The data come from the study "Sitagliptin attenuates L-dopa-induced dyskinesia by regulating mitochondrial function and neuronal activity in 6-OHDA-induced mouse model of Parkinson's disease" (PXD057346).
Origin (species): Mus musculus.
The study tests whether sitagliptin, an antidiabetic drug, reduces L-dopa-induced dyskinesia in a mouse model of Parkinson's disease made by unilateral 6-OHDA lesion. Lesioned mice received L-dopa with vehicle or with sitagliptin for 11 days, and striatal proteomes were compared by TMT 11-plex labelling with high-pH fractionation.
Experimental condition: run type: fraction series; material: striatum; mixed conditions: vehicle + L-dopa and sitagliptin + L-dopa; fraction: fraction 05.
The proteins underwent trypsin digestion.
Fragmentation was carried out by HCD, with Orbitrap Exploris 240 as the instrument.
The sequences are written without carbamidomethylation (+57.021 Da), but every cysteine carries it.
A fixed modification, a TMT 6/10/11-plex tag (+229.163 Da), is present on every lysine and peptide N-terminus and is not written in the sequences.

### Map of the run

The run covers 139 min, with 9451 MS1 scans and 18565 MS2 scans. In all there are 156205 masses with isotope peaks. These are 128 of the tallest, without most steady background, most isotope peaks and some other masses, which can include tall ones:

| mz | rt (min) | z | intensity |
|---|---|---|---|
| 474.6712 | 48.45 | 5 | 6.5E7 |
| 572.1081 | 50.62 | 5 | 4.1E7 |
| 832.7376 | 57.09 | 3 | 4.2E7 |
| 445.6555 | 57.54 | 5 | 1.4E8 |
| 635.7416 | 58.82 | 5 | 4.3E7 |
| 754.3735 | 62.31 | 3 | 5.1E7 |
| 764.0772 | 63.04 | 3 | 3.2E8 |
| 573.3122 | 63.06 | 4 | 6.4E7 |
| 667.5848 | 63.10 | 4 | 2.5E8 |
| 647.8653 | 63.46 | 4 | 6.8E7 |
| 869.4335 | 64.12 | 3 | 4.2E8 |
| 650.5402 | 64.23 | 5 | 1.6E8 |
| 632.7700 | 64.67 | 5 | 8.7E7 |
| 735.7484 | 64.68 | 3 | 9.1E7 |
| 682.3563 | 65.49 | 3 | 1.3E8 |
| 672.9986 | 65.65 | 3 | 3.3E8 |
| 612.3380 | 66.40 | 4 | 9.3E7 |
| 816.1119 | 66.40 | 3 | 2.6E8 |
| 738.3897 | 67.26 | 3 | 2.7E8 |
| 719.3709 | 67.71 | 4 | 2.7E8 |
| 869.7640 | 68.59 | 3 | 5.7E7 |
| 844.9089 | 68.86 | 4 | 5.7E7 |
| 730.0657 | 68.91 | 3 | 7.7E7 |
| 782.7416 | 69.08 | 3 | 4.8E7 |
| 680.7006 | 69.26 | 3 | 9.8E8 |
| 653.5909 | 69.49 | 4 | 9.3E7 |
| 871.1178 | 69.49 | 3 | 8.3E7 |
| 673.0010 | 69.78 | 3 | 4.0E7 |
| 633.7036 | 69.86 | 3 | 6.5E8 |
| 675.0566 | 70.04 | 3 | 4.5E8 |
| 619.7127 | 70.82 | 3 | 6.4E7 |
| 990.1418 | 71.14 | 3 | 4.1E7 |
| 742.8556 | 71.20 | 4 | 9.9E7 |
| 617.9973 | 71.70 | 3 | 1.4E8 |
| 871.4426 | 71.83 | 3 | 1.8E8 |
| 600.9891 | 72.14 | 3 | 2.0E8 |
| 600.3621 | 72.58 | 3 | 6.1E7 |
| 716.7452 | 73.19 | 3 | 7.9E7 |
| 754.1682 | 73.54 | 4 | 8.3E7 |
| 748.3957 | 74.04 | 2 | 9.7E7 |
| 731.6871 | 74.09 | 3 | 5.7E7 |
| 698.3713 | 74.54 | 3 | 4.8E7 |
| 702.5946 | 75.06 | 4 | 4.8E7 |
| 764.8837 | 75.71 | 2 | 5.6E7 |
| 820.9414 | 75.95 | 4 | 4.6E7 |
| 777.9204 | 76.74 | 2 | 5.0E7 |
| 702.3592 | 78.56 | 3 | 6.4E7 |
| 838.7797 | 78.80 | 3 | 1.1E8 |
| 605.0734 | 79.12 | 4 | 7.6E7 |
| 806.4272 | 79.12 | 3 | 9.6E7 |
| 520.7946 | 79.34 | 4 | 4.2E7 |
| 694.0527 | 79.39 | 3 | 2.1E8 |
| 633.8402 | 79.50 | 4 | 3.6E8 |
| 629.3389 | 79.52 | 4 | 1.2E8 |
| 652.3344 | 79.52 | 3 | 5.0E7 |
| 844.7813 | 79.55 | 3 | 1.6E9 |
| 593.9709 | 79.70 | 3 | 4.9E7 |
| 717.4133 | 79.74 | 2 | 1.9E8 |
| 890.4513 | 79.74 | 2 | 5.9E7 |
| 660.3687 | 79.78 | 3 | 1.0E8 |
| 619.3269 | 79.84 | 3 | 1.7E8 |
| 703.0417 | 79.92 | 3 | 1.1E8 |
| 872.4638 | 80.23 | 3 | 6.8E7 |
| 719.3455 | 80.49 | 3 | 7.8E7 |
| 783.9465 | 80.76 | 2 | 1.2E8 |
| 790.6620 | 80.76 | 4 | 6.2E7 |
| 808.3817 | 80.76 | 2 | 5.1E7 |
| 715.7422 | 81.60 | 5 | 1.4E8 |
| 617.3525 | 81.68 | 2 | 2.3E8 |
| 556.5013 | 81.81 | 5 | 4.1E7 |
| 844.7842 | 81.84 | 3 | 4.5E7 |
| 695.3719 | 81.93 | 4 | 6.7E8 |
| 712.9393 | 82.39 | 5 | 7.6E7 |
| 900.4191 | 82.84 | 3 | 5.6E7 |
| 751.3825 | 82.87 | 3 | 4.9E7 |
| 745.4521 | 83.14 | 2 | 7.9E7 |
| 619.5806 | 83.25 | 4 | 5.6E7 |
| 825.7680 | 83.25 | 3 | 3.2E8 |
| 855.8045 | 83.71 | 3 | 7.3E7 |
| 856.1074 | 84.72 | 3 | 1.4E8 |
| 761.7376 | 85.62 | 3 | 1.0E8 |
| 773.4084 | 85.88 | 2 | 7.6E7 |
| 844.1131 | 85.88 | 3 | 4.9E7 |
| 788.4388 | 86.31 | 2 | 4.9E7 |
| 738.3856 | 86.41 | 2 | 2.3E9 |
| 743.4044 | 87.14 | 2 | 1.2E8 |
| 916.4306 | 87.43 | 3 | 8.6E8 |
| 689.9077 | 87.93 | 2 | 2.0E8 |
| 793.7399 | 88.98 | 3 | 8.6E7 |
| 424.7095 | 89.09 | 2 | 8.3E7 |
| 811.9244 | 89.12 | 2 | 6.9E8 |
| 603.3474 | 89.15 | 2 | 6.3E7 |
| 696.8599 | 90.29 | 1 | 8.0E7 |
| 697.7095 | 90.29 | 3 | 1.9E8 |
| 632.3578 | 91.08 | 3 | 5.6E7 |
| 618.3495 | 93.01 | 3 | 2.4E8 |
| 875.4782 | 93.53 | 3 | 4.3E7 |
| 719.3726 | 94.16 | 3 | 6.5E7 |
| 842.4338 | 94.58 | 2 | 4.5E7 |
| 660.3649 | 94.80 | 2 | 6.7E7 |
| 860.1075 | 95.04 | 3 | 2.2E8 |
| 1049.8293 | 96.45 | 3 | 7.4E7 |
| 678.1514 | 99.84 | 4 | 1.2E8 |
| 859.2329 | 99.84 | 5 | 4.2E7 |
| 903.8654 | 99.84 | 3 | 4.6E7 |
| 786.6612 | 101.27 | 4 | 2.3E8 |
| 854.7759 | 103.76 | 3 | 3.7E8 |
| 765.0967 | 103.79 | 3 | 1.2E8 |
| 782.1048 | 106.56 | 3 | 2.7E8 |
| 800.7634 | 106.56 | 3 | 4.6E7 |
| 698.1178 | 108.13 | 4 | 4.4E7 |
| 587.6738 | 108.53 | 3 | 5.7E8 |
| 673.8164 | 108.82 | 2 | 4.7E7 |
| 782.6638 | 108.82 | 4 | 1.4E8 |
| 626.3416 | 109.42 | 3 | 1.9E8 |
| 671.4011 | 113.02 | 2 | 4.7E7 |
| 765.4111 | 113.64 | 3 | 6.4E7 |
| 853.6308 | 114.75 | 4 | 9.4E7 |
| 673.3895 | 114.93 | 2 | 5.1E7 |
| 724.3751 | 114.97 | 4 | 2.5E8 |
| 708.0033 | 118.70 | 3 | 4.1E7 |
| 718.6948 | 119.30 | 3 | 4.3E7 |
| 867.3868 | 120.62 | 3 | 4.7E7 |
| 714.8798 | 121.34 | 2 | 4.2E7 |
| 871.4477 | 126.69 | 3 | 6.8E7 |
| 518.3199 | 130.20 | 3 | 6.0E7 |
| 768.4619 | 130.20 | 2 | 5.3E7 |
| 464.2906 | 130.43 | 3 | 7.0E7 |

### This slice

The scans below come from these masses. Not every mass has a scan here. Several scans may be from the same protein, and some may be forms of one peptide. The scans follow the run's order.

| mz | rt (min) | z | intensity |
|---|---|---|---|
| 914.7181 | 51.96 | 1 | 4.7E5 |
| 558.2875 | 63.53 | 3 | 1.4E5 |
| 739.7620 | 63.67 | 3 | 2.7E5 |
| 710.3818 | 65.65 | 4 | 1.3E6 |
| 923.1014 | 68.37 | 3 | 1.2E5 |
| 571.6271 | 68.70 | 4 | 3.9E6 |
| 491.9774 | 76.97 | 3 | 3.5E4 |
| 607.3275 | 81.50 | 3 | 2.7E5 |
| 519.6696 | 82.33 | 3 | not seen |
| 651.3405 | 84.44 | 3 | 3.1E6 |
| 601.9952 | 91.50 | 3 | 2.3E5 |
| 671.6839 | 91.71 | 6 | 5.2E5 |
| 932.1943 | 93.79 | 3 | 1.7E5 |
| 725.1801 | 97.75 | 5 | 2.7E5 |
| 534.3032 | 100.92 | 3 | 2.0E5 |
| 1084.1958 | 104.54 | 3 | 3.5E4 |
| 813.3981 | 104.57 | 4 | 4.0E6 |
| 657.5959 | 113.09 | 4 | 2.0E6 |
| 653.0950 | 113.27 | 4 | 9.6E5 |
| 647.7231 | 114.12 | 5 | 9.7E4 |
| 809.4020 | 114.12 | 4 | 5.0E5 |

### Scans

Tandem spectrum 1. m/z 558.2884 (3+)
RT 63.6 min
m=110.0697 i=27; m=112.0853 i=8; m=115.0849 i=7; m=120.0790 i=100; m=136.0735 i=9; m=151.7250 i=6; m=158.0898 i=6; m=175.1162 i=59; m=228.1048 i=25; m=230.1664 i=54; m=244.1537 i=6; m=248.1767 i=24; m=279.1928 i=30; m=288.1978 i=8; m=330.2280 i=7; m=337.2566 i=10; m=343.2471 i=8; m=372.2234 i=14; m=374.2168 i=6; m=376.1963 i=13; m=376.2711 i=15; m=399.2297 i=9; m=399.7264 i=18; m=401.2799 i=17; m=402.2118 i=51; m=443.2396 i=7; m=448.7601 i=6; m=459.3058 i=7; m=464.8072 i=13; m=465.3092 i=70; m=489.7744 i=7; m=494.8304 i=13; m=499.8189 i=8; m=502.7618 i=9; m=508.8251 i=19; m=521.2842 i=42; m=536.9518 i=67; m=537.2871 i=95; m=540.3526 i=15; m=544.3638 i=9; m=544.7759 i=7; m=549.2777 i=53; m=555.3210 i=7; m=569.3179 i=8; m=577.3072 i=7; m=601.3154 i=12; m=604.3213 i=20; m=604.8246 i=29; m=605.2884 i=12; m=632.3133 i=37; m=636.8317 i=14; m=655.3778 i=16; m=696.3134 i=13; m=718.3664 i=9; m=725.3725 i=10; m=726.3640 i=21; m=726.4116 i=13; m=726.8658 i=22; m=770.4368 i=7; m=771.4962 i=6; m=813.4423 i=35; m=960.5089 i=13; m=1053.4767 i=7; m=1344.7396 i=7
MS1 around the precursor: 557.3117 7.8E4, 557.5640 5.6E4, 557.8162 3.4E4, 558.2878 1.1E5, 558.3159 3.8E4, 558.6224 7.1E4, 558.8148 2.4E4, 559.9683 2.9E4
Best hit: GDFM[Oxidation]FSADRLIR
Reliability: confident, 99%
Runners-up: none
From: Uracil phosphoribosyltransferase homolog (Uprt, B1AVZ0)
Peaks accounted for: 120.0790 [imm F]; 537.2871 [prec-CH4SO³⁺+i]; 536.9518 [prec-CH4SO³⁺]; 175.1162 [y1]; 230.1664 [whole tag]; 549.2777 [b3]; 402.2118 [b2]; 521.2842 [a3]; 632.3133 [b4-CH4SO]; 813.4423 [y7-NH3]; 279.1928 [y4²⁺]; 401.2799 [y3]; 655.3778 [y5-NH3]; 540.3526 [y4-NH3]; 372.2234 [y6²⁺]; 696.3134 [b4]; 726.4116 [y6-NH3]; 960.5089 [y8-NH3]; 112.0853 [imm R-NH3]; 288.1978 [y2]; 374.2168 [a2]; 158.0898 [y1-NH3]

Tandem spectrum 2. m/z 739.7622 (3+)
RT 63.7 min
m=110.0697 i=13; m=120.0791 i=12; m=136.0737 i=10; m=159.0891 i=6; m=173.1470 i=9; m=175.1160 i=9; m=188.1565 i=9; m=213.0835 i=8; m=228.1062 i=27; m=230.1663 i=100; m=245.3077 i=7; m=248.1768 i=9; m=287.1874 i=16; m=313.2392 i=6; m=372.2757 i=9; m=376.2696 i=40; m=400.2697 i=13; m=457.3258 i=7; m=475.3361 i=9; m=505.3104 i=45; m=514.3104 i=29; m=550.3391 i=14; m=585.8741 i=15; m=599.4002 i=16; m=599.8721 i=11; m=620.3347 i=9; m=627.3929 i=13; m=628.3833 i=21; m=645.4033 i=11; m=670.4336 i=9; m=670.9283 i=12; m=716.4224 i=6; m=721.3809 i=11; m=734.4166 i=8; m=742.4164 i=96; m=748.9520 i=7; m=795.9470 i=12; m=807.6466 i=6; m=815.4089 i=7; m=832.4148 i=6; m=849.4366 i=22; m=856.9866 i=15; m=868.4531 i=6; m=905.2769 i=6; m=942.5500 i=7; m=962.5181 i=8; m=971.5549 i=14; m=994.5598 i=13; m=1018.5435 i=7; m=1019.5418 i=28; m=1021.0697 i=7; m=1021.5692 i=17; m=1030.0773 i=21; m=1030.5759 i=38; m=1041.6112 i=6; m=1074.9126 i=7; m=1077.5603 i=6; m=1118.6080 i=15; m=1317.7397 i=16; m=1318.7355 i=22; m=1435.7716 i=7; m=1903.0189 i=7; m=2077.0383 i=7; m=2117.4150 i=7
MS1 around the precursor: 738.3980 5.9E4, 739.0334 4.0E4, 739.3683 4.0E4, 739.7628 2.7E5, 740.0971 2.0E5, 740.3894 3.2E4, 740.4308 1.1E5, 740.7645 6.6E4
Best hit: GLNLDKVGIQTDEK
Reliability: confident, 99%
Runners-up: none
From: Glutathione reductase, mitochondrial (Gsr, P47791) (or a close relative)
Peaks accounted for: 230.1663 [whole tag]; 742.4164 [b5]; 505.3104 [y2]; 376.2696 [y1]; 514.3104 [b3]; 1019.5418 [y7]; 849.4366 [y5]; 628.3833 [b8²⁺]; 599.4002 [a4]; 287.1874 [b1]; 856.9866 [b12²⁺]; 1118.6080 [y8]; 550.3391 [b6²⁺]; 627.3929 [b4]; 400.2697 [b2]; 795.9470 [y10²⁺]; 599.8721 [b7²⁺]; 721.3809 [y4]; 372.2757 [a2]; 620.3347 [y3]; 962.5181 [y6]; 748.9520 [b10²⁺]; 457.3258 [internal KV]; 832.4148 [y5-NH3]

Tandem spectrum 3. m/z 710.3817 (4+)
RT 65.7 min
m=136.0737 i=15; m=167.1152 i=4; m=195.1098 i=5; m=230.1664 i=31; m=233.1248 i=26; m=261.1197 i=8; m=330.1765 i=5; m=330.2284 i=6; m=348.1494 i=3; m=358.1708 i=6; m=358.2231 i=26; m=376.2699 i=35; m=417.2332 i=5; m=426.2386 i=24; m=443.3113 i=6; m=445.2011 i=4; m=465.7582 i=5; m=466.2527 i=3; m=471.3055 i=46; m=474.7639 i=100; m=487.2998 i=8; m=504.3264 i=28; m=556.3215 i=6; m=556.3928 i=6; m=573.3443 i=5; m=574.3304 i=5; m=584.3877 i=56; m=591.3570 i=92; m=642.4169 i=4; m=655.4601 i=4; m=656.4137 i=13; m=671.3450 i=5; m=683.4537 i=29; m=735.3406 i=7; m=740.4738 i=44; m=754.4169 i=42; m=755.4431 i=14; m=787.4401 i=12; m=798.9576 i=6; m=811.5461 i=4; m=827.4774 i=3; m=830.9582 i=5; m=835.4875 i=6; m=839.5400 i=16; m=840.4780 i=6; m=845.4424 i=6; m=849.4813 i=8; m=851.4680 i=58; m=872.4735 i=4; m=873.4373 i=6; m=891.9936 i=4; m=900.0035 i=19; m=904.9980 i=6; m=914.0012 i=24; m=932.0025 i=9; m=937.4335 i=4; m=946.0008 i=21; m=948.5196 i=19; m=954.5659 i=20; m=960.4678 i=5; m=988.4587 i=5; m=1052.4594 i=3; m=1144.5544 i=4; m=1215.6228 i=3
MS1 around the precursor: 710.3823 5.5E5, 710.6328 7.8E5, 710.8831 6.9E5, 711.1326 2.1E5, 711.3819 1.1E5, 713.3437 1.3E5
Best hit: QLIVGVN[Deamidated]KM[Oxidation]DSTEPPYSQK
Reliability: confident, 99%
Runners-up: none
From: Elongation factor 1-alpha 1 (Eef1a1, P10126)
Peaks accounted for: 474.7639 [y6²⁺]; 591.3570 [y3]; 851.4680 [y5]; 584.3877 [b3]; 471.3055 [b2]; 740.4738 [b5]; 754.4169 [y4]; 376.2699 [y1]; 230.1664 [whole tag]; 683.4537 [b4]; 504.3264 [y2]; 358.2231 [b1]; 233.1248 [internal PY-CO]; 426.2386 [y5²⁺]; 946.0008 [b13²⁺]; 954.5659 [b7]; 948.5196 [y6]; 839.5400 [b6]; 136.0737 [imm Y]; 656.4137 [b8²⁺]; 787.4401 [b10²⁺]; 261.1197 [internal PY]; 487.2998 [y2-NH3]; 735.3406 [internal N[Deamidated]KM[Oxidation]D]; 330.2284 [a1]; 358.1708 [internal PPY]; 443.3113 [a2]; 556.3928 [a3]; 573.3443 [y3-H2O]; 830.9582 [b11²⁺]; 574.3304 [y3-NH3]; 195.1098 [internal PP]; 465.7582 [y6-H2O²⁺]; 417.2332 [y5-H2O²⁺]; 811.5461 [a6]; 445.2011 [internal PPYS]; 167.1152 [internal PP-CO]; 655.4601 [a4]; 872.4735 [b12-H2O²⁺]; 348.1494 [internal PYS]; 466.2527 [y6-NH3²⁺]

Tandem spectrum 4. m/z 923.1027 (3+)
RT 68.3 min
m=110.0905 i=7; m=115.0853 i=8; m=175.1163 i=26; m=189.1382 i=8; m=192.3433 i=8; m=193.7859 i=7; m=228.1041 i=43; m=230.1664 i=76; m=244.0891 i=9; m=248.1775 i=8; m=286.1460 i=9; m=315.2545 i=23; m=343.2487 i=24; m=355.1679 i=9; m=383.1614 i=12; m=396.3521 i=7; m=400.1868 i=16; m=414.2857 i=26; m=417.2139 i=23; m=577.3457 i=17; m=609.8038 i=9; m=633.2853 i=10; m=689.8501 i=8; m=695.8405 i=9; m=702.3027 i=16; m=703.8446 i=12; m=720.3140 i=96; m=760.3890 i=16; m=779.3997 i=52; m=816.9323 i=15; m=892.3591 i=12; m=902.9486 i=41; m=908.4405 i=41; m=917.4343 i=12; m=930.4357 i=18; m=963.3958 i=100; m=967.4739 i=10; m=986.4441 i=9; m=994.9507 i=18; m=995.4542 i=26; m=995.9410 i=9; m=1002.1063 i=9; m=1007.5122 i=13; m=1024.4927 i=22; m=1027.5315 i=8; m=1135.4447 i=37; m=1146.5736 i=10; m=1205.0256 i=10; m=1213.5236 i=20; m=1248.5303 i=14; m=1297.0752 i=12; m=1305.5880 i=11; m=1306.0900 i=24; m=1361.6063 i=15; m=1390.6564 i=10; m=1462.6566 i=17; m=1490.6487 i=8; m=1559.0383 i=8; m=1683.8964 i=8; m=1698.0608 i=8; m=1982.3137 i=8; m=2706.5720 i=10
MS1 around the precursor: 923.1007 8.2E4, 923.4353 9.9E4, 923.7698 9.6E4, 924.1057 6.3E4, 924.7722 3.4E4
Best hit: IAYSDEVRNELLGDAGN[Deamidated]SSENQR
Reliability: confident, 98%
Runners-up: none
From: Vesicle transport through interaction with t-SNAREs homolog 1A (Vti1a, O89116)
Peaks accounted for: 963.3958 [y9]; 720.3140 [y6]; 230.1664 [whole tag]; 779.3997 [b5]; 902.9486 [b14²⁺]; 908.4405 [b6]; 1135.4447 [y11]; 414.2857 [b2]; 175.1163 [y1]; 995.4542 [y18²⁺+i]; 343.2487 [b1]; 417.2139 [y3]; 315.2545 [a1]; 1024.4927 [b17²⁺]; 994.9507 [y18²⁺]; 930.4357 [y17²⁺]; 577.3457 [b3]; 760.3890 [b11²⁺]; 702.3027 [y6-H2O]; 400.1868 [y3-NH3]; 816.9323 [b12²⁺]; 1361.6063 [y13]; 1248.5303 [y12]; 1007.5122 [b7]; 892.3591 [y8]; 917.4343 [prec-NH3³⁺]; 703.8446 [b10²⁺]; 1146.5736 [b8-NH3]; 633.2853 [y5]; 286.1460 [y2-NH3]; 244.0891 [internal NE]; 986.4441 [y18-NH3²⁺]; 1490.6487 [y14]

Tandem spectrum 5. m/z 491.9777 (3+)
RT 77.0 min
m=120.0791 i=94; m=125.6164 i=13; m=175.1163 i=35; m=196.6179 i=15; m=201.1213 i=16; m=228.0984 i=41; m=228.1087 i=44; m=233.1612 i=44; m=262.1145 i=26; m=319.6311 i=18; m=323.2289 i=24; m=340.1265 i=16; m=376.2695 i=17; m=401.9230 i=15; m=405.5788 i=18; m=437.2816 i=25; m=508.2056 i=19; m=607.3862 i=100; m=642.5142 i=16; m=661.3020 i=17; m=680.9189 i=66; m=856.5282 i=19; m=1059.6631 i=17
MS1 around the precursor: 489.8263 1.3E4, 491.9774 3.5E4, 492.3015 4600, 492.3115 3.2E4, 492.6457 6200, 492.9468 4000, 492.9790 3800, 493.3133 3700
Best hit: not identified

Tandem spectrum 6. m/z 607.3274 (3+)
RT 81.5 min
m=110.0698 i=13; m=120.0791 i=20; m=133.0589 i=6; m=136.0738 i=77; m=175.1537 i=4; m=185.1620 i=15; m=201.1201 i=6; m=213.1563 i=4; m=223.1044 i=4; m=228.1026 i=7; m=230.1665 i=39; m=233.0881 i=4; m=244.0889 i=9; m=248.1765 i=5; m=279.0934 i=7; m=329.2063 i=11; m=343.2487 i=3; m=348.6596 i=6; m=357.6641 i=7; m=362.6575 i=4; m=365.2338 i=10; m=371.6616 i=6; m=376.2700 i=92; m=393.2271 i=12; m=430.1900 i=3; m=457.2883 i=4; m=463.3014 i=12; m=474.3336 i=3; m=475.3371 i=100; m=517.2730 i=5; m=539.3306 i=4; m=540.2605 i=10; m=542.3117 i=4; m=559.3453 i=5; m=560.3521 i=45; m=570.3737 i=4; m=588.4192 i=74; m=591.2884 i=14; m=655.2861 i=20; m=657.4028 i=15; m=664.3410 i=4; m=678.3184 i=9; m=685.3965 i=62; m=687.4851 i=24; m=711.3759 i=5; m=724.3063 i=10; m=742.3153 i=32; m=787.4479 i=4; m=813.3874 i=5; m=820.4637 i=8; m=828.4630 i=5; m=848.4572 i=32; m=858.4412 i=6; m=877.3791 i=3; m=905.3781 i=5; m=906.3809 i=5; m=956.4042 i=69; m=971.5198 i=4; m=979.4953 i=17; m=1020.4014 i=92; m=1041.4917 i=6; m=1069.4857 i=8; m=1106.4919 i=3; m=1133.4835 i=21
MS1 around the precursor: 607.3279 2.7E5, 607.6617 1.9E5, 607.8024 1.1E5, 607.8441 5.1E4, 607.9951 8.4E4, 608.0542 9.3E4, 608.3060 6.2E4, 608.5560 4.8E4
Best hit: YM[Oxidation]DSYDIVLVK
Reliability: confident, 99%
Runners-up: none
From: Cytosolic 5'-nucleotidase 3A (Nt5c3a, Q9D020)
Peaks accounted for: 475.3371 [y2]; 376.2700 [y1]; 1020.4014 [b6]; 136.0738 [imm Y]; 588.4192 [y3]; 956.4042 [b6-CH4SO]; 230.1665 [whole tag]; 742.3153 [b4]; 687.4851 [y4]; 1133.4835 [b7]; 655.2861 [b3]; 185.1620 [internal IV-CO]; 591.2884 [b3-CH4SO]; 393.2271 [b1]; 540.2605 [b2]; 724.3063 [b4-H2O]; 365.2338 [a1]; 678.3184 [b4-CH4SO]; 1069.4857 [b7-CH4SO]; 279.0934 [internal YD]; 906.3809 [b5+i]; 905.3781 [b5]; 213.1563 [internal IV]; 877.3791 [a5]

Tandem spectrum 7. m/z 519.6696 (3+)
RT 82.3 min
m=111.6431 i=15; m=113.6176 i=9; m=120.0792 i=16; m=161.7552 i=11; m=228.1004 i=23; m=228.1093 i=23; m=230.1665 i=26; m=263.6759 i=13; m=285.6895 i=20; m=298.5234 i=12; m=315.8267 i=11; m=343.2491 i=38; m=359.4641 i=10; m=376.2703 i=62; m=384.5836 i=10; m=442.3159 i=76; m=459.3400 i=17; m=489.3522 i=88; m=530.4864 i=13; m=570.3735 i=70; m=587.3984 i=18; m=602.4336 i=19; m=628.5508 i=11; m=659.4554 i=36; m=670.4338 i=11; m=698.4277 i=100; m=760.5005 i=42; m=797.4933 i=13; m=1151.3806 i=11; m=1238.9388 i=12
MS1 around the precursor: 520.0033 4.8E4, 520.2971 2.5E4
Best hit: IVQQVTGILK
Reliability: confident, 99%
Runners-up: none
From: Proton-coupled zinc antiporter SLC30A5 (Slc30a5, Q8R4H9)
Peaks accounted for: 698.4277 [b4]; 489.3522 [y2]; 442.3159 [b2]; 570.3735 [b3]; 376.2703 [y1]; 760.5005 [y5]; 343.2491 [b1]; 659.4554 [y4]; 230.1665 [whole tag]; 602.4336 [y3]; 797.4933 [b5]; 670.4338 [a4]

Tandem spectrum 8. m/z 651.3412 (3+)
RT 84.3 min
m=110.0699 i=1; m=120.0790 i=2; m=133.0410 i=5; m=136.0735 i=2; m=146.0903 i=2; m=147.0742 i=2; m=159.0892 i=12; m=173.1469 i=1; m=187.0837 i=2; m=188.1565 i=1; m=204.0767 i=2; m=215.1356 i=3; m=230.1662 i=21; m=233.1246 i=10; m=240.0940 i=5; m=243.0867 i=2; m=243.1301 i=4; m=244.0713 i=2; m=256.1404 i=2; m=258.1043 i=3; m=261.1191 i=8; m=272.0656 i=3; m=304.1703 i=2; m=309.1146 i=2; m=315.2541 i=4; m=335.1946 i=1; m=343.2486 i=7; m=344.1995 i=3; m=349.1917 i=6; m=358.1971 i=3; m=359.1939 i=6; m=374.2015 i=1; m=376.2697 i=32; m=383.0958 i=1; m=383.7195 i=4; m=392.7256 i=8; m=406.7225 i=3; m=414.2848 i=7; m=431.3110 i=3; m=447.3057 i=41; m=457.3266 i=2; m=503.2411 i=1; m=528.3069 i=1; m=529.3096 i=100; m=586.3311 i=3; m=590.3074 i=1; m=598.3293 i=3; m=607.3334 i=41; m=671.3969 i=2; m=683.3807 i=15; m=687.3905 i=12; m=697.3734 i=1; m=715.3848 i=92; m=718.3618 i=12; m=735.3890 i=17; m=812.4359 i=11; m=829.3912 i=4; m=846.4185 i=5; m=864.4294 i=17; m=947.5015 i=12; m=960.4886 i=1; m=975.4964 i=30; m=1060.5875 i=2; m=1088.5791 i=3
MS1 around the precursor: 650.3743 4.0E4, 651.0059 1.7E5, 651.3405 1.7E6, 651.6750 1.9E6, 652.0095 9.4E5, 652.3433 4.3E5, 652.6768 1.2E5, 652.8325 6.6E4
Best hit: LADWPYIEQCAK
Reliability: confident, 99%
Runners-up: none
From: tRNA-dihydrouridine(47) synthase [NAD(P)(+)]-like (Dus3l, Q91XI1)
Peaks accounted for: 529.3096 [b3]; 715.3848 [b4]; 607.3334 [y3]; 447.3057 [y2]; 376.2697 [y1]; 975.4964 [b6]; 230.1662 [whole tag]; 735.3890 [y4]; 864.4294 [y5]; 718.3618 [y4-NH3]; 687.3905 [a4]; 947.5015 [a6]; 159.0892 [imm W]; 812.4359 [b5]; 233.1246 [internal PY-CO]; 261.1191 [internal PY]; 414.2848 [b2]; 343.2486 [b1]; 240.0940 [internal EQ-H2O]; 846.4185 [y5-H2O]; 133.0410 [imm C(cam)]; 315.2541 [a1]; 243.1301 [internal IE]; 1088.5791 [b7]; 215.1356 [internal IE-CO]; 258.1043 [internal EQ]; 1060.5875 [a7]; 304.1703 [y3²⁺]; 136.0735 [imm Y]; 697.3734 [b4-H2O]; 374.2015 [internal PYI]; 960.4886 [y6-NH3]; 590.3074 [y3-NH3]; 503.2411 [internal PYIE]

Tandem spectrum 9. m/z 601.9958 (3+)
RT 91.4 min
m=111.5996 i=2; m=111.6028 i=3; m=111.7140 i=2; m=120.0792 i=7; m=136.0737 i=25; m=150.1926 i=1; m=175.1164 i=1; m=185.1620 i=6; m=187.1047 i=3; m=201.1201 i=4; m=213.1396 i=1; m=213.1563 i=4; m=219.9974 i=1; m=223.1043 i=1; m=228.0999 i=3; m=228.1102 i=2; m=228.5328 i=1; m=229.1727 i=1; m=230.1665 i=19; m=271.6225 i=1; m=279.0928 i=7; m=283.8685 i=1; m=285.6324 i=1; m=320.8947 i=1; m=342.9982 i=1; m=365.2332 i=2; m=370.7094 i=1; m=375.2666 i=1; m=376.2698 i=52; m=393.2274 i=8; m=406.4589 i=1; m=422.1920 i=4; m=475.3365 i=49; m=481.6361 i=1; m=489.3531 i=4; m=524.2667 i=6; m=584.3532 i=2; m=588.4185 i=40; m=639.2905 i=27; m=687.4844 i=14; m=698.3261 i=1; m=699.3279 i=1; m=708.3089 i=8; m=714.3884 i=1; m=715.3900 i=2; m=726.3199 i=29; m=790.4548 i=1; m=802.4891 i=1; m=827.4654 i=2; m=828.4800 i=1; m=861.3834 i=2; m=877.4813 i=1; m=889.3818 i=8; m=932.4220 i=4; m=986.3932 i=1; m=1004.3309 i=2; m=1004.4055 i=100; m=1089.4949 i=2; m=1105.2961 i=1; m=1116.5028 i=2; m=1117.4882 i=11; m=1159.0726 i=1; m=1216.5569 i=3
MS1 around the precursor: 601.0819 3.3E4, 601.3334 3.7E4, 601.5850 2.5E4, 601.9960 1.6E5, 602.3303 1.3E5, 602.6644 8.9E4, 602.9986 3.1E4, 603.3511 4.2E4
Against scan 6, this peptide measures about 15.99 Da lighter. Shared peaks include that scan's b1, y1, y2, y3 and y4. Shifted by that mass: scan 6's b2 to 524.2667, b3 to 639.2905, b4 to 726.3199, b5 to 889.3818, b6 to 1004.4055.
Best hit: YMDSYDIVLVK
Reliability: confident, 99%
Runners-up: none
From: Cytosolic 5'-nucleotidase 3A (Nt5c3a, Q9D020)
Peaks accounted for: 1004.4055 [b6]; 376.2698 [y1]; 475.3365 [y2]; 588.4185 [y3]; 726.3199 [b4]; 639.2905 [b3]; 136.0737 [imm Y]; 230.1665 [whole tag]; 687.4844 [y4]; 1117.4882 [b7]; 708.3089 [b4-H2O]; 393.2274 [b1]; 889.3818 [b5]; 279.0928 [internal YD]; 185.1620 [internal IV-CO]; 524.2667 [b2]; 213.1563 [internal IV]; 1216.5569 [b8]; 861.3834 [a5]; 1089.4949 [a7]; 365.2332 [a1]; 986.3932 [b6-H2O]; 698.3261 [a4]

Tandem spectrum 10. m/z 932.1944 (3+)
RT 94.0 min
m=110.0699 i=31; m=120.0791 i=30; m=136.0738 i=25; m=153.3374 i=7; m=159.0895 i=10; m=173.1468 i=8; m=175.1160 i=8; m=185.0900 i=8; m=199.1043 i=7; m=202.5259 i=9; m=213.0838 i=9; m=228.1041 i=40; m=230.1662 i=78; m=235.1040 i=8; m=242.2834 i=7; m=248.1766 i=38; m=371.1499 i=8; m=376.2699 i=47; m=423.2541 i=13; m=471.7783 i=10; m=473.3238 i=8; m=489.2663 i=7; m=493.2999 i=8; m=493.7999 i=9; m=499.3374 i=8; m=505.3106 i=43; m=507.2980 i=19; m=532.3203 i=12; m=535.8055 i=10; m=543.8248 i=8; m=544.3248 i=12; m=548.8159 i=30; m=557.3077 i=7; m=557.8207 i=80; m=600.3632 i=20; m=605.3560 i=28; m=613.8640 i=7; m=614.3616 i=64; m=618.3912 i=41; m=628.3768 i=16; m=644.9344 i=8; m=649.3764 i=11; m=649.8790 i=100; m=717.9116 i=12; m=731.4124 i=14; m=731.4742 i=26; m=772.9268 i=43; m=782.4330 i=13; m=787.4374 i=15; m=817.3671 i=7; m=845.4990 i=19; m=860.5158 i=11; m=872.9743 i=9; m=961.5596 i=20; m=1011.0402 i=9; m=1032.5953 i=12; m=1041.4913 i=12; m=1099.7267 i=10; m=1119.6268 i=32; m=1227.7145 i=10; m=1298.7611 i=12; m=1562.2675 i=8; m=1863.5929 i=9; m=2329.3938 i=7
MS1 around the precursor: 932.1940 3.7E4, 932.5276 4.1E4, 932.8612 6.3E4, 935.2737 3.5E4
Best hit: KEEPATLAYTISATELLEK
Reliability: confident, 99%
Runners-up: none
From: SLIT and NTRK-like protein 2 (Slitrk2, Q810C0)
Peaks accounted for: 649.8790 [b8²⁺]; 557.8207 [b6²⁺]; 230.1662 [whole tag]; 614.3616 [b7²⁺]; 376.2699 [y1]; 505.3106 [y2]; 772.9268 [b10-H2O²⁺]; 618.3912 [y3]; 1119.6268 [y8]; 548.8159 [b6-H2O²⁺]; 605.3560 [b7-H2O²⁺]; 731.4742 [y4]; 136.0738 [imm Y]; 961.5596 [y6]; 845.4990 [b3]; 507.2980 [b5²⁺]; 731.4124 [b9²⁺]; 423.2541 [b3²⁺]; 1032.5953 [y7]; 1298.7611 [b8]; 860.5158 [y5]; 1227.7145 [b7]; 471.7783 [b4²⁺]; 235.1040 [internal AY]

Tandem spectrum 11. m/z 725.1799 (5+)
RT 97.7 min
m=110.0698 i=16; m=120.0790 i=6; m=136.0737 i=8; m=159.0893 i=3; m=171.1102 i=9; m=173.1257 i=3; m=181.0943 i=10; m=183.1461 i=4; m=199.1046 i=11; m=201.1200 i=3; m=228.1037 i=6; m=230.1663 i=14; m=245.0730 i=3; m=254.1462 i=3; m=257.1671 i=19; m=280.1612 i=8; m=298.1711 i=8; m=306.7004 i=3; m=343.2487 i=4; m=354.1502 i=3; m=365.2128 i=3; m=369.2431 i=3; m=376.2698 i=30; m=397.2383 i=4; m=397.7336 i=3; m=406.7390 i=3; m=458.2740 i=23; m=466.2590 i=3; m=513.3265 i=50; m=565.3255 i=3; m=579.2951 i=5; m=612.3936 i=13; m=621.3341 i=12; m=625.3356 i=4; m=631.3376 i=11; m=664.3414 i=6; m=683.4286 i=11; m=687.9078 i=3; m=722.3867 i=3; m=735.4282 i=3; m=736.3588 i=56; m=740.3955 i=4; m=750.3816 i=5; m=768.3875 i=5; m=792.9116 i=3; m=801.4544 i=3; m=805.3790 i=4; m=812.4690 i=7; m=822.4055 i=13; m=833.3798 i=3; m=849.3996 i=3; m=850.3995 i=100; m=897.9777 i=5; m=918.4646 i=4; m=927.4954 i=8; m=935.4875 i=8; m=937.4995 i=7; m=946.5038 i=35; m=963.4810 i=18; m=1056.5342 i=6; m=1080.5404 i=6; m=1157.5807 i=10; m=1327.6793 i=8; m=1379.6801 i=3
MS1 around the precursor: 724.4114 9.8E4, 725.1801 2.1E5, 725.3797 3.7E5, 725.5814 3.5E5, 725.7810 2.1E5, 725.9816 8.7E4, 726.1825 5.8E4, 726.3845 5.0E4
Best hit: LDYDNIPTVVFSHPPIGTVGLTEDEAVHK
Reliability: confident, 99%
Runners-up: none
From: Glutathione reductase, mitochondrial (Gsr, P47791)
Peaks accounted for: 850.3995 [b5]; 736.3588 [b4]; 513.3265 [y2]; 946.5038 [y16²⁺]; 376.2698 [y1]; 458.2740 [b2]; 257.1671 [y2²⁺]; 963.4810 [b6]; 110.0698 [imm H]; 230.1663 [whole tag]; 612.3936 [y3]; 822.4055 [a5]; 621.3341 [b3]; 631.3376 [y16³⁺]; 199.1046 [internal PT]; 683.4286 [y4]; 181.0943 [internal PT-H2O]; 1157.5807 [y8]; 171.1102 [internal IG]; 136.0737 [imm Y]; 1327.6793 [y10]; 927.4954 [y6]; 280.1612 [internal PTV-H2O]; 935.4875 [a6]; 298.1711 [internal PTV]; 937.4995 [y16-H2O²⁺]; 812.4690 [y5]; 120.0790 [imm F]; 1056.5342 [y7]; 664.3414 [y10²⁺]; 897.9777 [y15²⁺]; 579.2951 [y8²⁺]; 397.2383 [internal PTVV]; 343.2487 [b1]; 306.7004 [y3²⁺]; 245.0730 [internal ED]; 565.3255 [internal PPIGTV]; 201.1200 [internal TV]; 833.3798 [b5-NH3]; 365.2128 [internal PPIG]; 466.2590 [internal PPIGT]; 397.7336 [y5-H2O²⁺]; 173.1257 [internal TV-CO]; 406.7390 [y5²⁺]; 792.9116 [y13²⁺]

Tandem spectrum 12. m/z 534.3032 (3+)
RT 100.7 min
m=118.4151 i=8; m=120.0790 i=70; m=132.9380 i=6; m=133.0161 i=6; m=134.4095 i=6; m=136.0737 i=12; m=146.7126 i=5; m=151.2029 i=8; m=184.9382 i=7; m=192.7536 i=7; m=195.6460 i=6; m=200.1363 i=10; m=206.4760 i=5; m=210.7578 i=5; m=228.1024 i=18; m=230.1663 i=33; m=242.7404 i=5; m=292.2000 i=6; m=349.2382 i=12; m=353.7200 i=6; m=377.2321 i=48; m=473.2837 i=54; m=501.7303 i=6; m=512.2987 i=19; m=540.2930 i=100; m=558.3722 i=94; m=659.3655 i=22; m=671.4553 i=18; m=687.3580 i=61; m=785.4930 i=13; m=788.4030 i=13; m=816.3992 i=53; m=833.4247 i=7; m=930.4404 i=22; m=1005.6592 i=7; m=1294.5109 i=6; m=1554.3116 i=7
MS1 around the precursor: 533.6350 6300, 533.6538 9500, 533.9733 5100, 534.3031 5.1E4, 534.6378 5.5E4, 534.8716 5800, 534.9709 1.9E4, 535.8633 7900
Best hit: FYFENLLS[Dehydrated]K
Reliability: probable, 90%
Runners-up: none
From: Calcium/calmodulin-dependent protein kinase type II subunit gamma (Camk2g, Q923T9)
Peaks accounted for: 540.2930 [b2]; 558.3722 [y3]; 120.0790 [imm F]; 687.3580 [b3]; 816.3992 [b4]; 377.2321 [b1]; 230.1663 [whole tag]; 659.3655 [a3]; 930.4404 [b5]; 512.2987 [a2]; 671.4553 [y4]; 785.4930 [y5]; 788.4030 [a4]; 136.0737 [imm Y]; 349.2382 [a1]

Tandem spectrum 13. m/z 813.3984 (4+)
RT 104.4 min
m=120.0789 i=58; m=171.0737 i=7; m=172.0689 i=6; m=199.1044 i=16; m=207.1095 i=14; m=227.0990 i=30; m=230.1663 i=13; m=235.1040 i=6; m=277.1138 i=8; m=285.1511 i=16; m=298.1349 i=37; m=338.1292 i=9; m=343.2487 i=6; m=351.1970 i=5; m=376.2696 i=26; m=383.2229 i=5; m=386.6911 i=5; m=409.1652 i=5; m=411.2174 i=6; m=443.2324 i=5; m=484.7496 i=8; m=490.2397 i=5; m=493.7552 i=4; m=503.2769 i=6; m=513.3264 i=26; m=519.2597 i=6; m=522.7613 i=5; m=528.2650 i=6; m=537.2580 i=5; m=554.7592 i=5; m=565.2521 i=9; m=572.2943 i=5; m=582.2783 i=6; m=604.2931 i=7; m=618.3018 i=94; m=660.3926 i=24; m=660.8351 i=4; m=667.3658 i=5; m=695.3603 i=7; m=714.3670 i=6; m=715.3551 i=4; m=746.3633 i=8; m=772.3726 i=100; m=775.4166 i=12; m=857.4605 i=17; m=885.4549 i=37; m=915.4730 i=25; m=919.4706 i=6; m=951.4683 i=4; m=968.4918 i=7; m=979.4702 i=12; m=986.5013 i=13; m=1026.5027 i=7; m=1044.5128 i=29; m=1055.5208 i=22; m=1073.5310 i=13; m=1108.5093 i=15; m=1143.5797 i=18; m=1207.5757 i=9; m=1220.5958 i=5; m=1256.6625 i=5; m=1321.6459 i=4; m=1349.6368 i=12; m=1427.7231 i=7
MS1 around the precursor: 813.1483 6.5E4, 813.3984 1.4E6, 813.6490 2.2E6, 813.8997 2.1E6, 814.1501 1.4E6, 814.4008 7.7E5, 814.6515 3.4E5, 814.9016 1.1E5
Best hit: ICDPGLTSFEPEALGNLVEGM[Oxidation]DFHK
Reliability: confident, 99%
Runners-up: none
From: Calcium/calmodulin-dependent protein kinase type II subunit gamma (Camk2g, Q923T9)
Peaks accounted for: 772.3726 [b5]; 618.3018 [b3]; 120.0789 [imm F]; 298.1349 [internal PEA]; 885.4549 [b6]; 227.0990 [internal EP]; 1044.5128 [y7-CH4SO]; 513.3264 [y2]; 376.2696 [y1]; 915.4730 [y6-CH4SO]; 660.3926 [y3]; 1055.5208 [b8-H2O]; 1143.5797 [y8-CH4SO]; 857.4605 [a6]; 285.1511 [internal LGN]; 199.1044 [internal EP-CO]; 1108.5093 [y7]; 207.1095 [internal SF-CO]; 1073.5310 [b8]; 986.5013 [b7]; 230.1663 [whole tag]; 1349.6368 [b10]; 979.4702 [y6]; 775.4166 [y4]; 1207.5757 [y8]; 746.3633 [y11²⁺]; 277.1138 [internal FE]; 968.4918 [b7-H2O]; 1427.7231 [y11-CH4SO]; 604.2931 [y8²⁺]; 235.1040 [internal SF]; 714.3670 [y11-CH4SO²⁺]; 411.2174 [internal PEAL]; 172.0689 [internal GN]; 582.2783 [internal PEALGN]; 343.2487 [b1]; 503.2769 [b2]; 919.4706 [y15-CH4SO²⁺]; 572.2943 [y8-CH4SO²⁺]; 554.7592 [y7²⁺]; 490.2397 [y6²⁺]; 1256.6625 [y9-CH4SO]; 1220.5958 [b9]; 522.7613 [y7-CH4SO²⁺]; 951.4683 [y15²⁺]; 715.3551 [b4]; 1321.6459 [a10]; 660.8351 [y9²⁺]

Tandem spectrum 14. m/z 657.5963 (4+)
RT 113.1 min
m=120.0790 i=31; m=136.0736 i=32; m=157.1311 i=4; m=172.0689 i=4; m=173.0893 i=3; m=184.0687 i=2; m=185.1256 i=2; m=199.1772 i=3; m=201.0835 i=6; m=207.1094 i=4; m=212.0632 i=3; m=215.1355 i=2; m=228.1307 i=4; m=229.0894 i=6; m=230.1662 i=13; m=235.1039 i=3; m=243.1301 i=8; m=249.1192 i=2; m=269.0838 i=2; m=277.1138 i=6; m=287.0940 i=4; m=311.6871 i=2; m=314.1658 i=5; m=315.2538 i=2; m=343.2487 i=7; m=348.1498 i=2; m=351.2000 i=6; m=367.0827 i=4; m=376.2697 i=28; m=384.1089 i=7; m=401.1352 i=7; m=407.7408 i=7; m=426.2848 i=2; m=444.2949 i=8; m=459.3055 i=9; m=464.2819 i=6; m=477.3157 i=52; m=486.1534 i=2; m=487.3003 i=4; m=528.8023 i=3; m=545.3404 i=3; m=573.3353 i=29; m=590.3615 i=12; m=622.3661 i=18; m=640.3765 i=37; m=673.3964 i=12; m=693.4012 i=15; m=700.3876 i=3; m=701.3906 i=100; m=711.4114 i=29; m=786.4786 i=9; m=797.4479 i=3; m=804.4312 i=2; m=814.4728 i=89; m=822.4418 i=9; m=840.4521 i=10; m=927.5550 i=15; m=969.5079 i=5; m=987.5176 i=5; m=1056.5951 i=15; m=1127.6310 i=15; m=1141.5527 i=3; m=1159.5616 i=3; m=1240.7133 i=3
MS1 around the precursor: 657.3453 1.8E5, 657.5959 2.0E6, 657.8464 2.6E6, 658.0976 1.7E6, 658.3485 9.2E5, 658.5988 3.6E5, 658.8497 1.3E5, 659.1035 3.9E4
Best hit: ITEQLIEAINNGDFEAYTK
Reliability: confident, 99%
Runners-up: none
From: Calcium/calmodulin-dependent protein kinase type II subunit gamma (Camk2g, Q923T9)
Peaks accounted for: 701.3906 [b4]; 814.4728 [b5]; 477.3157 [y2]; 640.3765 [y3]; 136.0736 [imm Y]; 120.0790 [imm F]; 573.3353 [b3]; 711.4114 [y4]; 376.2697 [y1]; 622.3661 [y3-H2O]; 1056.5951 [b7]; 693.4012 [y4-H2O]; 927.5550 [b6]; 1127.6310 [b8]; 230.1662 [whole tag]; 673.3964 [a4]; 840.4521 [y5]; 822.4418 [y5-H2O]; 786.4786 [a5]; 459.3055 [y2-H2O]; 243.1301 [internal IE]; 444.2949 [b2]; 343.2487 [b1]; 401.1352 [internal NNGD]; 229.0894 [internal NN]; 277.1138 [internal FE]; 201.0835 [internal EA]; 987.5176 [y6]; 969.5079 [y6-H2O]; 314.1658 [internal IEA]; 287.0940 [internal NGD]; 157.1311 [internal AI-CO]; 207.1094 [internal AY-CO]; 228.1307 [internal IN]; 172.0689 [internal NG]; 545.3404 [a3]; 173.0893 [internal EA-CO]; 1240.7133 [b9]; 235.1039 [internal AY]; 1141.5527 [y8-H2O]; 1159.5616 [y8]; 797.4479 [b5-NH3]; 249.1192 [internal FE-CO]; 315.2538 [a1]; 426.2848 [b2-H2O]; 348.1498 [internal FEA]; 311.6871 [y3-H2O²⁺]; 215.1355 [internal IE-CO]; 185.1256 [internal AI]

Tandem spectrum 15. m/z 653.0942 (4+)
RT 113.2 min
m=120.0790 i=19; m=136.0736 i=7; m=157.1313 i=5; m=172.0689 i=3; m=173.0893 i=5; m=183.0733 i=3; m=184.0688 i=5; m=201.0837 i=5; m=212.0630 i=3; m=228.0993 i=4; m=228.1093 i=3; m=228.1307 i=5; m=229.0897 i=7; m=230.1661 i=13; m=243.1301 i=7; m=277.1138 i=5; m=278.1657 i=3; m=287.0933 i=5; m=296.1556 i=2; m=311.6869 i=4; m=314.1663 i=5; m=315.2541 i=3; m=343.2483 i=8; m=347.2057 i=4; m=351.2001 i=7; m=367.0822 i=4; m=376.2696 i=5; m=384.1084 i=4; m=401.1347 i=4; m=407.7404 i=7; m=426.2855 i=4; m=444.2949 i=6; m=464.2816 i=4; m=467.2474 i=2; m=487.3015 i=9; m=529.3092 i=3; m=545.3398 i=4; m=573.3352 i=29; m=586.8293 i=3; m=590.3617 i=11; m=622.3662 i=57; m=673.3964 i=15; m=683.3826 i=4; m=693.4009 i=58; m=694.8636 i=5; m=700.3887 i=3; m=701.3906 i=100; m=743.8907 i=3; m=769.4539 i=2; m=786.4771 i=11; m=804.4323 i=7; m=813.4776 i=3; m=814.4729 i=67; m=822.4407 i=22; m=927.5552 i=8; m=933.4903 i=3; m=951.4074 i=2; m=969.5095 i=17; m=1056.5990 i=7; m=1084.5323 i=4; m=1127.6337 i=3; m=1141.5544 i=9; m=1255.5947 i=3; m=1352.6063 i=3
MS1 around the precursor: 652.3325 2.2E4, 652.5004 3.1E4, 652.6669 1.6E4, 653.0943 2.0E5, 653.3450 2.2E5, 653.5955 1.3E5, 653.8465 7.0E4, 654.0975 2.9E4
Against scan 14, the neutral mass is about 18.01 Da lighter. The peaks in common include that scan's b2, b3, b4, b5, b6, b7, b8 and y1. Shifted by that mass: scan 14's y3 to 622.3662, y4 to 693.4009, y5 to 822.4407, y6 to 969.5095, y8 to 1141.5544.
Best hit: ITEQLIEAINNGDFEAYT[Dehydrated]K
Reliability: probable, 90%
Runners-up: none
From: Calcium/calmodulin-dependent protein kinase type II subunit gamma (Camk2g, Q923T9)
Peaks accounted for: 701.3906 [b4]; 814.4729 [b5]; 693.4009 [y4]; 622.3662 [y3]; 573.3352 [b3]; 822.4407 [y5]; 120.0790 [imm F]; 969.5095 [y6]; 673.3964 [a4]; 230.1661 [whole tag]; 786.4771 [a5]; 1141.5544 [y8]; 343.2483 [b1]; 927.5552 [b6]; 243.1301 [internal IE]; 1056.5990 [b7]; 229.0897 [internal NN]; 804.4323 [y5-H2O]; 136.0736 [imm Y]; 444.2949 [b2]; 201.0837 [internal EA]; 376.2696 [y1]; 173.0893 [internal EA-CO]; 314.1663 [internal IEA]; 277.1138 [internal FE]; 228.1307 [internal IN]; 287.0933 [internal NGD]; 311.6869 [y3²⁺]; 347.2057 [y4²⁺]; 401.1347 [internal NNGD]; 545.3398 [a3]; 1084.5323 [y7]; 426.2855 [b2-H2O]; 683.3826 [b4-H2O]; 1255.5947 [y9]; 315.2541 [a1]; 172.0689 [internal NG]; 1127.6337 [b8]; 1352.6063 [y10-NH3]; 183.0733 [internal EA-H2O]; 296.1556 [internal IEA-H2O]

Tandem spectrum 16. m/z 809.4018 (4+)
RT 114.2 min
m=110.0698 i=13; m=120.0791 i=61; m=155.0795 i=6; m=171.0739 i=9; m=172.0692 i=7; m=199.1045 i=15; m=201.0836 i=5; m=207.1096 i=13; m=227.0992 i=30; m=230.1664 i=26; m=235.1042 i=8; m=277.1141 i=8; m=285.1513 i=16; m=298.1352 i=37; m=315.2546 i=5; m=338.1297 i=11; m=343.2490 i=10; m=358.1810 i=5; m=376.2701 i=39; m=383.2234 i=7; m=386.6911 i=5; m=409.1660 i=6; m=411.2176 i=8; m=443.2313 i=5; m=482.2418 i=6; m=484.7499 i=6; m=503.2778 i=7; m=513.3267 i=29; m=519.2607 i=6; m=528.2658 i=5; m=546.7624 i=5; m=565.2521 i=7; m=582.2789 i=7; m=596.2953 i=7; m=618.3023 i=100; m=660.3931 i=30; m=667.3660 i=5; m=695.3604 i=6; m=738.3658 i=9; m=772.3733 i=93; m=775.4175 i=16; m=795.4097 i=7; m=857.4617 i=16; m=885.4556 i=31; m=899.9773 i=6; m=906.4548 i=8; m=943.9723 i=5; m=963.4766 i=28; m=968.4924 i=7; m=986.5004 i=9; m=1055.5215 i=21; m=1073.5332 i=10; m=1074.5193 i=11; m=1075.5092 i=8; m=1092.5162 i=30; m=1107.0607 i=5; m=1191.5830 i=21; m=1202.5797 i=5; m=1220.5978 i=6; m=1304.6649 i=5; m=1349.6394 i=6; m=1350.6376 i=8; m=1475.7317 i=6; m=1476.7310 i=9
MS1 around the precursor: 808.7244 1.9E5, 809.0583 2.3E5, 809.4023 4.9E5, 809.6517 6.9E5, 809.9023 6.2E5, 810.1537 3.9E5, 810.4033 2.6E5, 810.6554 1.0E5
Compared with scan 13, the neutral mass is about 15.99 Da lighter. Shared peaks include that scan's b7, b8, b9, b10, y1, y2, y3 and y4. Shifted by that mass, divided by the ion's charge: that scan's y6 to 963.4766, y6²⁺ to 482.2418, y7 to 1092.5162, y7²⁺ to 546.7624, y8 to 1191.5830.
Best hit: ICDPGLTSFEPEALGNLVEGMDFHK
Reliability: confident, 99%
Runners-up: none
From: Calcium/calmodulin-dependent protein kinase type II subunit gamma (Camk2g, Q923T9)
Peaks accounted for: 618.3023 [b3]; 772.3733 [b5]; 120.0791 [imm F]; 376.2701 [y1]; 298.1352 [internal PEA]; 885.4556 [b6]; 1092.5162 [y7]; 660.3931 [y3]; 227.0992 [internal EP]; 513.3267 [y2]; 963.4766 [y6]; 230.1664 [whole tag]; 1191.5830 [y8]; 1055.5215 [b8-H2O]; 285.1513 [internal LGN]; 857.4617 [a6]; 775.4175 [y4]; 199.1045 [internal EP-CO]; 207.1096 [internal SF-CO]; 110.0698 [imm H]; 343.2490 [b1]; 1073.5332 [b8]; 986.5004 [b7]; 738.3658 [y11²⁺]; 1476.7310 [y11+i]; 1350.6376 [b10+i]; 277.1141 [internal FE]; 411.2176 [internal PEAL]; 235.1042 [internal SF]; 906.4548 [y5]; 582.2789 [internal PEALGN]; 596.2953 [y8²⁺]; 968.4924 [b7-H2O]; 503.2778 [b2]; 172.0692 [internal GN]; 482.2418 [y6²⁺]; 1220.5978 [b9]; 1475.7317 [y11]; 155.0795 [internal PG]; 1349.6394 [b10]; 546.7624 [y7²⁺]; 1304.6649 [y9]; 1202.5797 [b9-H2O]; 201.0836 [internal EA]; 315.2546 [a1]

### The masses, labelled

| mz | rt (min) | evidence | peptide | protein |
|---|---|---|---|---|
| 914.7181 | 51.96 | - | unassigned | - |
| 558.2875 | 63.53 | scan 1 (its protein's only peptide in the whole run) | GDFM[Oxidation]FSADRLIR | Uprt (rests on one peptide) |
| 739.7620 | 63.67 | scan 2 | GLNLDKVGIQTDEK | Gsr (or a close relative) |
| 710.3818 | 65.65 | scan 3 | QLIVGVN[Deamidated]KM[Oxidation]DSTEPPYSQK | Eef1a1 |
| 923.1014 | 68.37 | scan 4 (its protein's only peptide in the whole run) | IAYSDEVRNELLGDAGN[Deamidated]SSENQR | Vti1a (rests on one peptide) |
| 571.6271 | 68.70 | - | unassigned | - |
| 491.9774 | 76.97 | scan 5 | unassigned | - |
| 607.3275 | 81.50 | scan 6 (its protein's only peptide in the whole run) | YM[Oxidation]DSYDIVLVK | Nt5c3a (rests on one peptide) |
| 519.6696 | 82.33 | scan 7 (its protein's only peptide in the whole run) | IVQQVTGILK | Slc30a5 (rests on one peptide) |
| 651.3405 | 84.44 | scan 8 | LADWPYIEQCAK | Dus3l |
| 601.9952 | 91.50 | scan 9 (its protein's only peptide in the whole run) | YMDSYDIVLVK | Nt5c3a (rests on one peptide) |
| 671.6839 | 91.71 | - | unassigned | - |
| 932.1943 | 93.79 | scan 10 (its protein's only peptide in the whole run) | KEEPATLAYTISATELLEK | Slitrk2 (rests on one peptide) |
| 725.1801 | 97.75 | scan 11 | LDYDNIPTVVFSHPPIGTVGLTEDEAVHK | Gsr |
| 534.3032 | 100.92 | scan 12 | FYFENLLS[Dehydrated]K | Camk2g |
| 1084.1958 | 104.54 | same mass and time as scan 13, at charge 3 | ICDPGLTSFEPEALGNLVEGM[Oxidation]DFHK | Camk2g |
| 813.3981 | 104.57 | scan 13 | ICDPGLTSFEPEALGNLVEGM[Oxidation]DFHK | Camk2g |
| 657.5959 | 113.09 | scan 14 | ITEQLIEAINNGDFEAYTK | Camk2g |
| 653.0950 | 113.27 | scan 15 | ITEQLIEAINNGDFEAYT[Dehydrated]K | Camk2g |
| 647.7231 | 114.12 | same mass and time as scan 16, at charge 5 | ICDPGLTSFEPEALGNLVEGMDFHK | Camk2g |
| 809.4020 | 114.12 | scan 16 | ICDPGLTSFEPEALGNLVEGMDFHK | Camk2g |

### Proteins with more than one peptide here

- Scans 2 and 11: 2 peptides of Glutathione reductase, mitochondrial (Gsr, P47791). These scans cover residues 319-332 and 384-412 of its 500 residues. 1 of the peptides could also come from a close relative.
- Scans 12, 13, 14, 15 and 16: 3 peptides of Calcium/calmodulin-dependent protein kinase type II subunit gamma (Camk2g, Q923T9). These scans cover residues 404-456 of its 529 residues.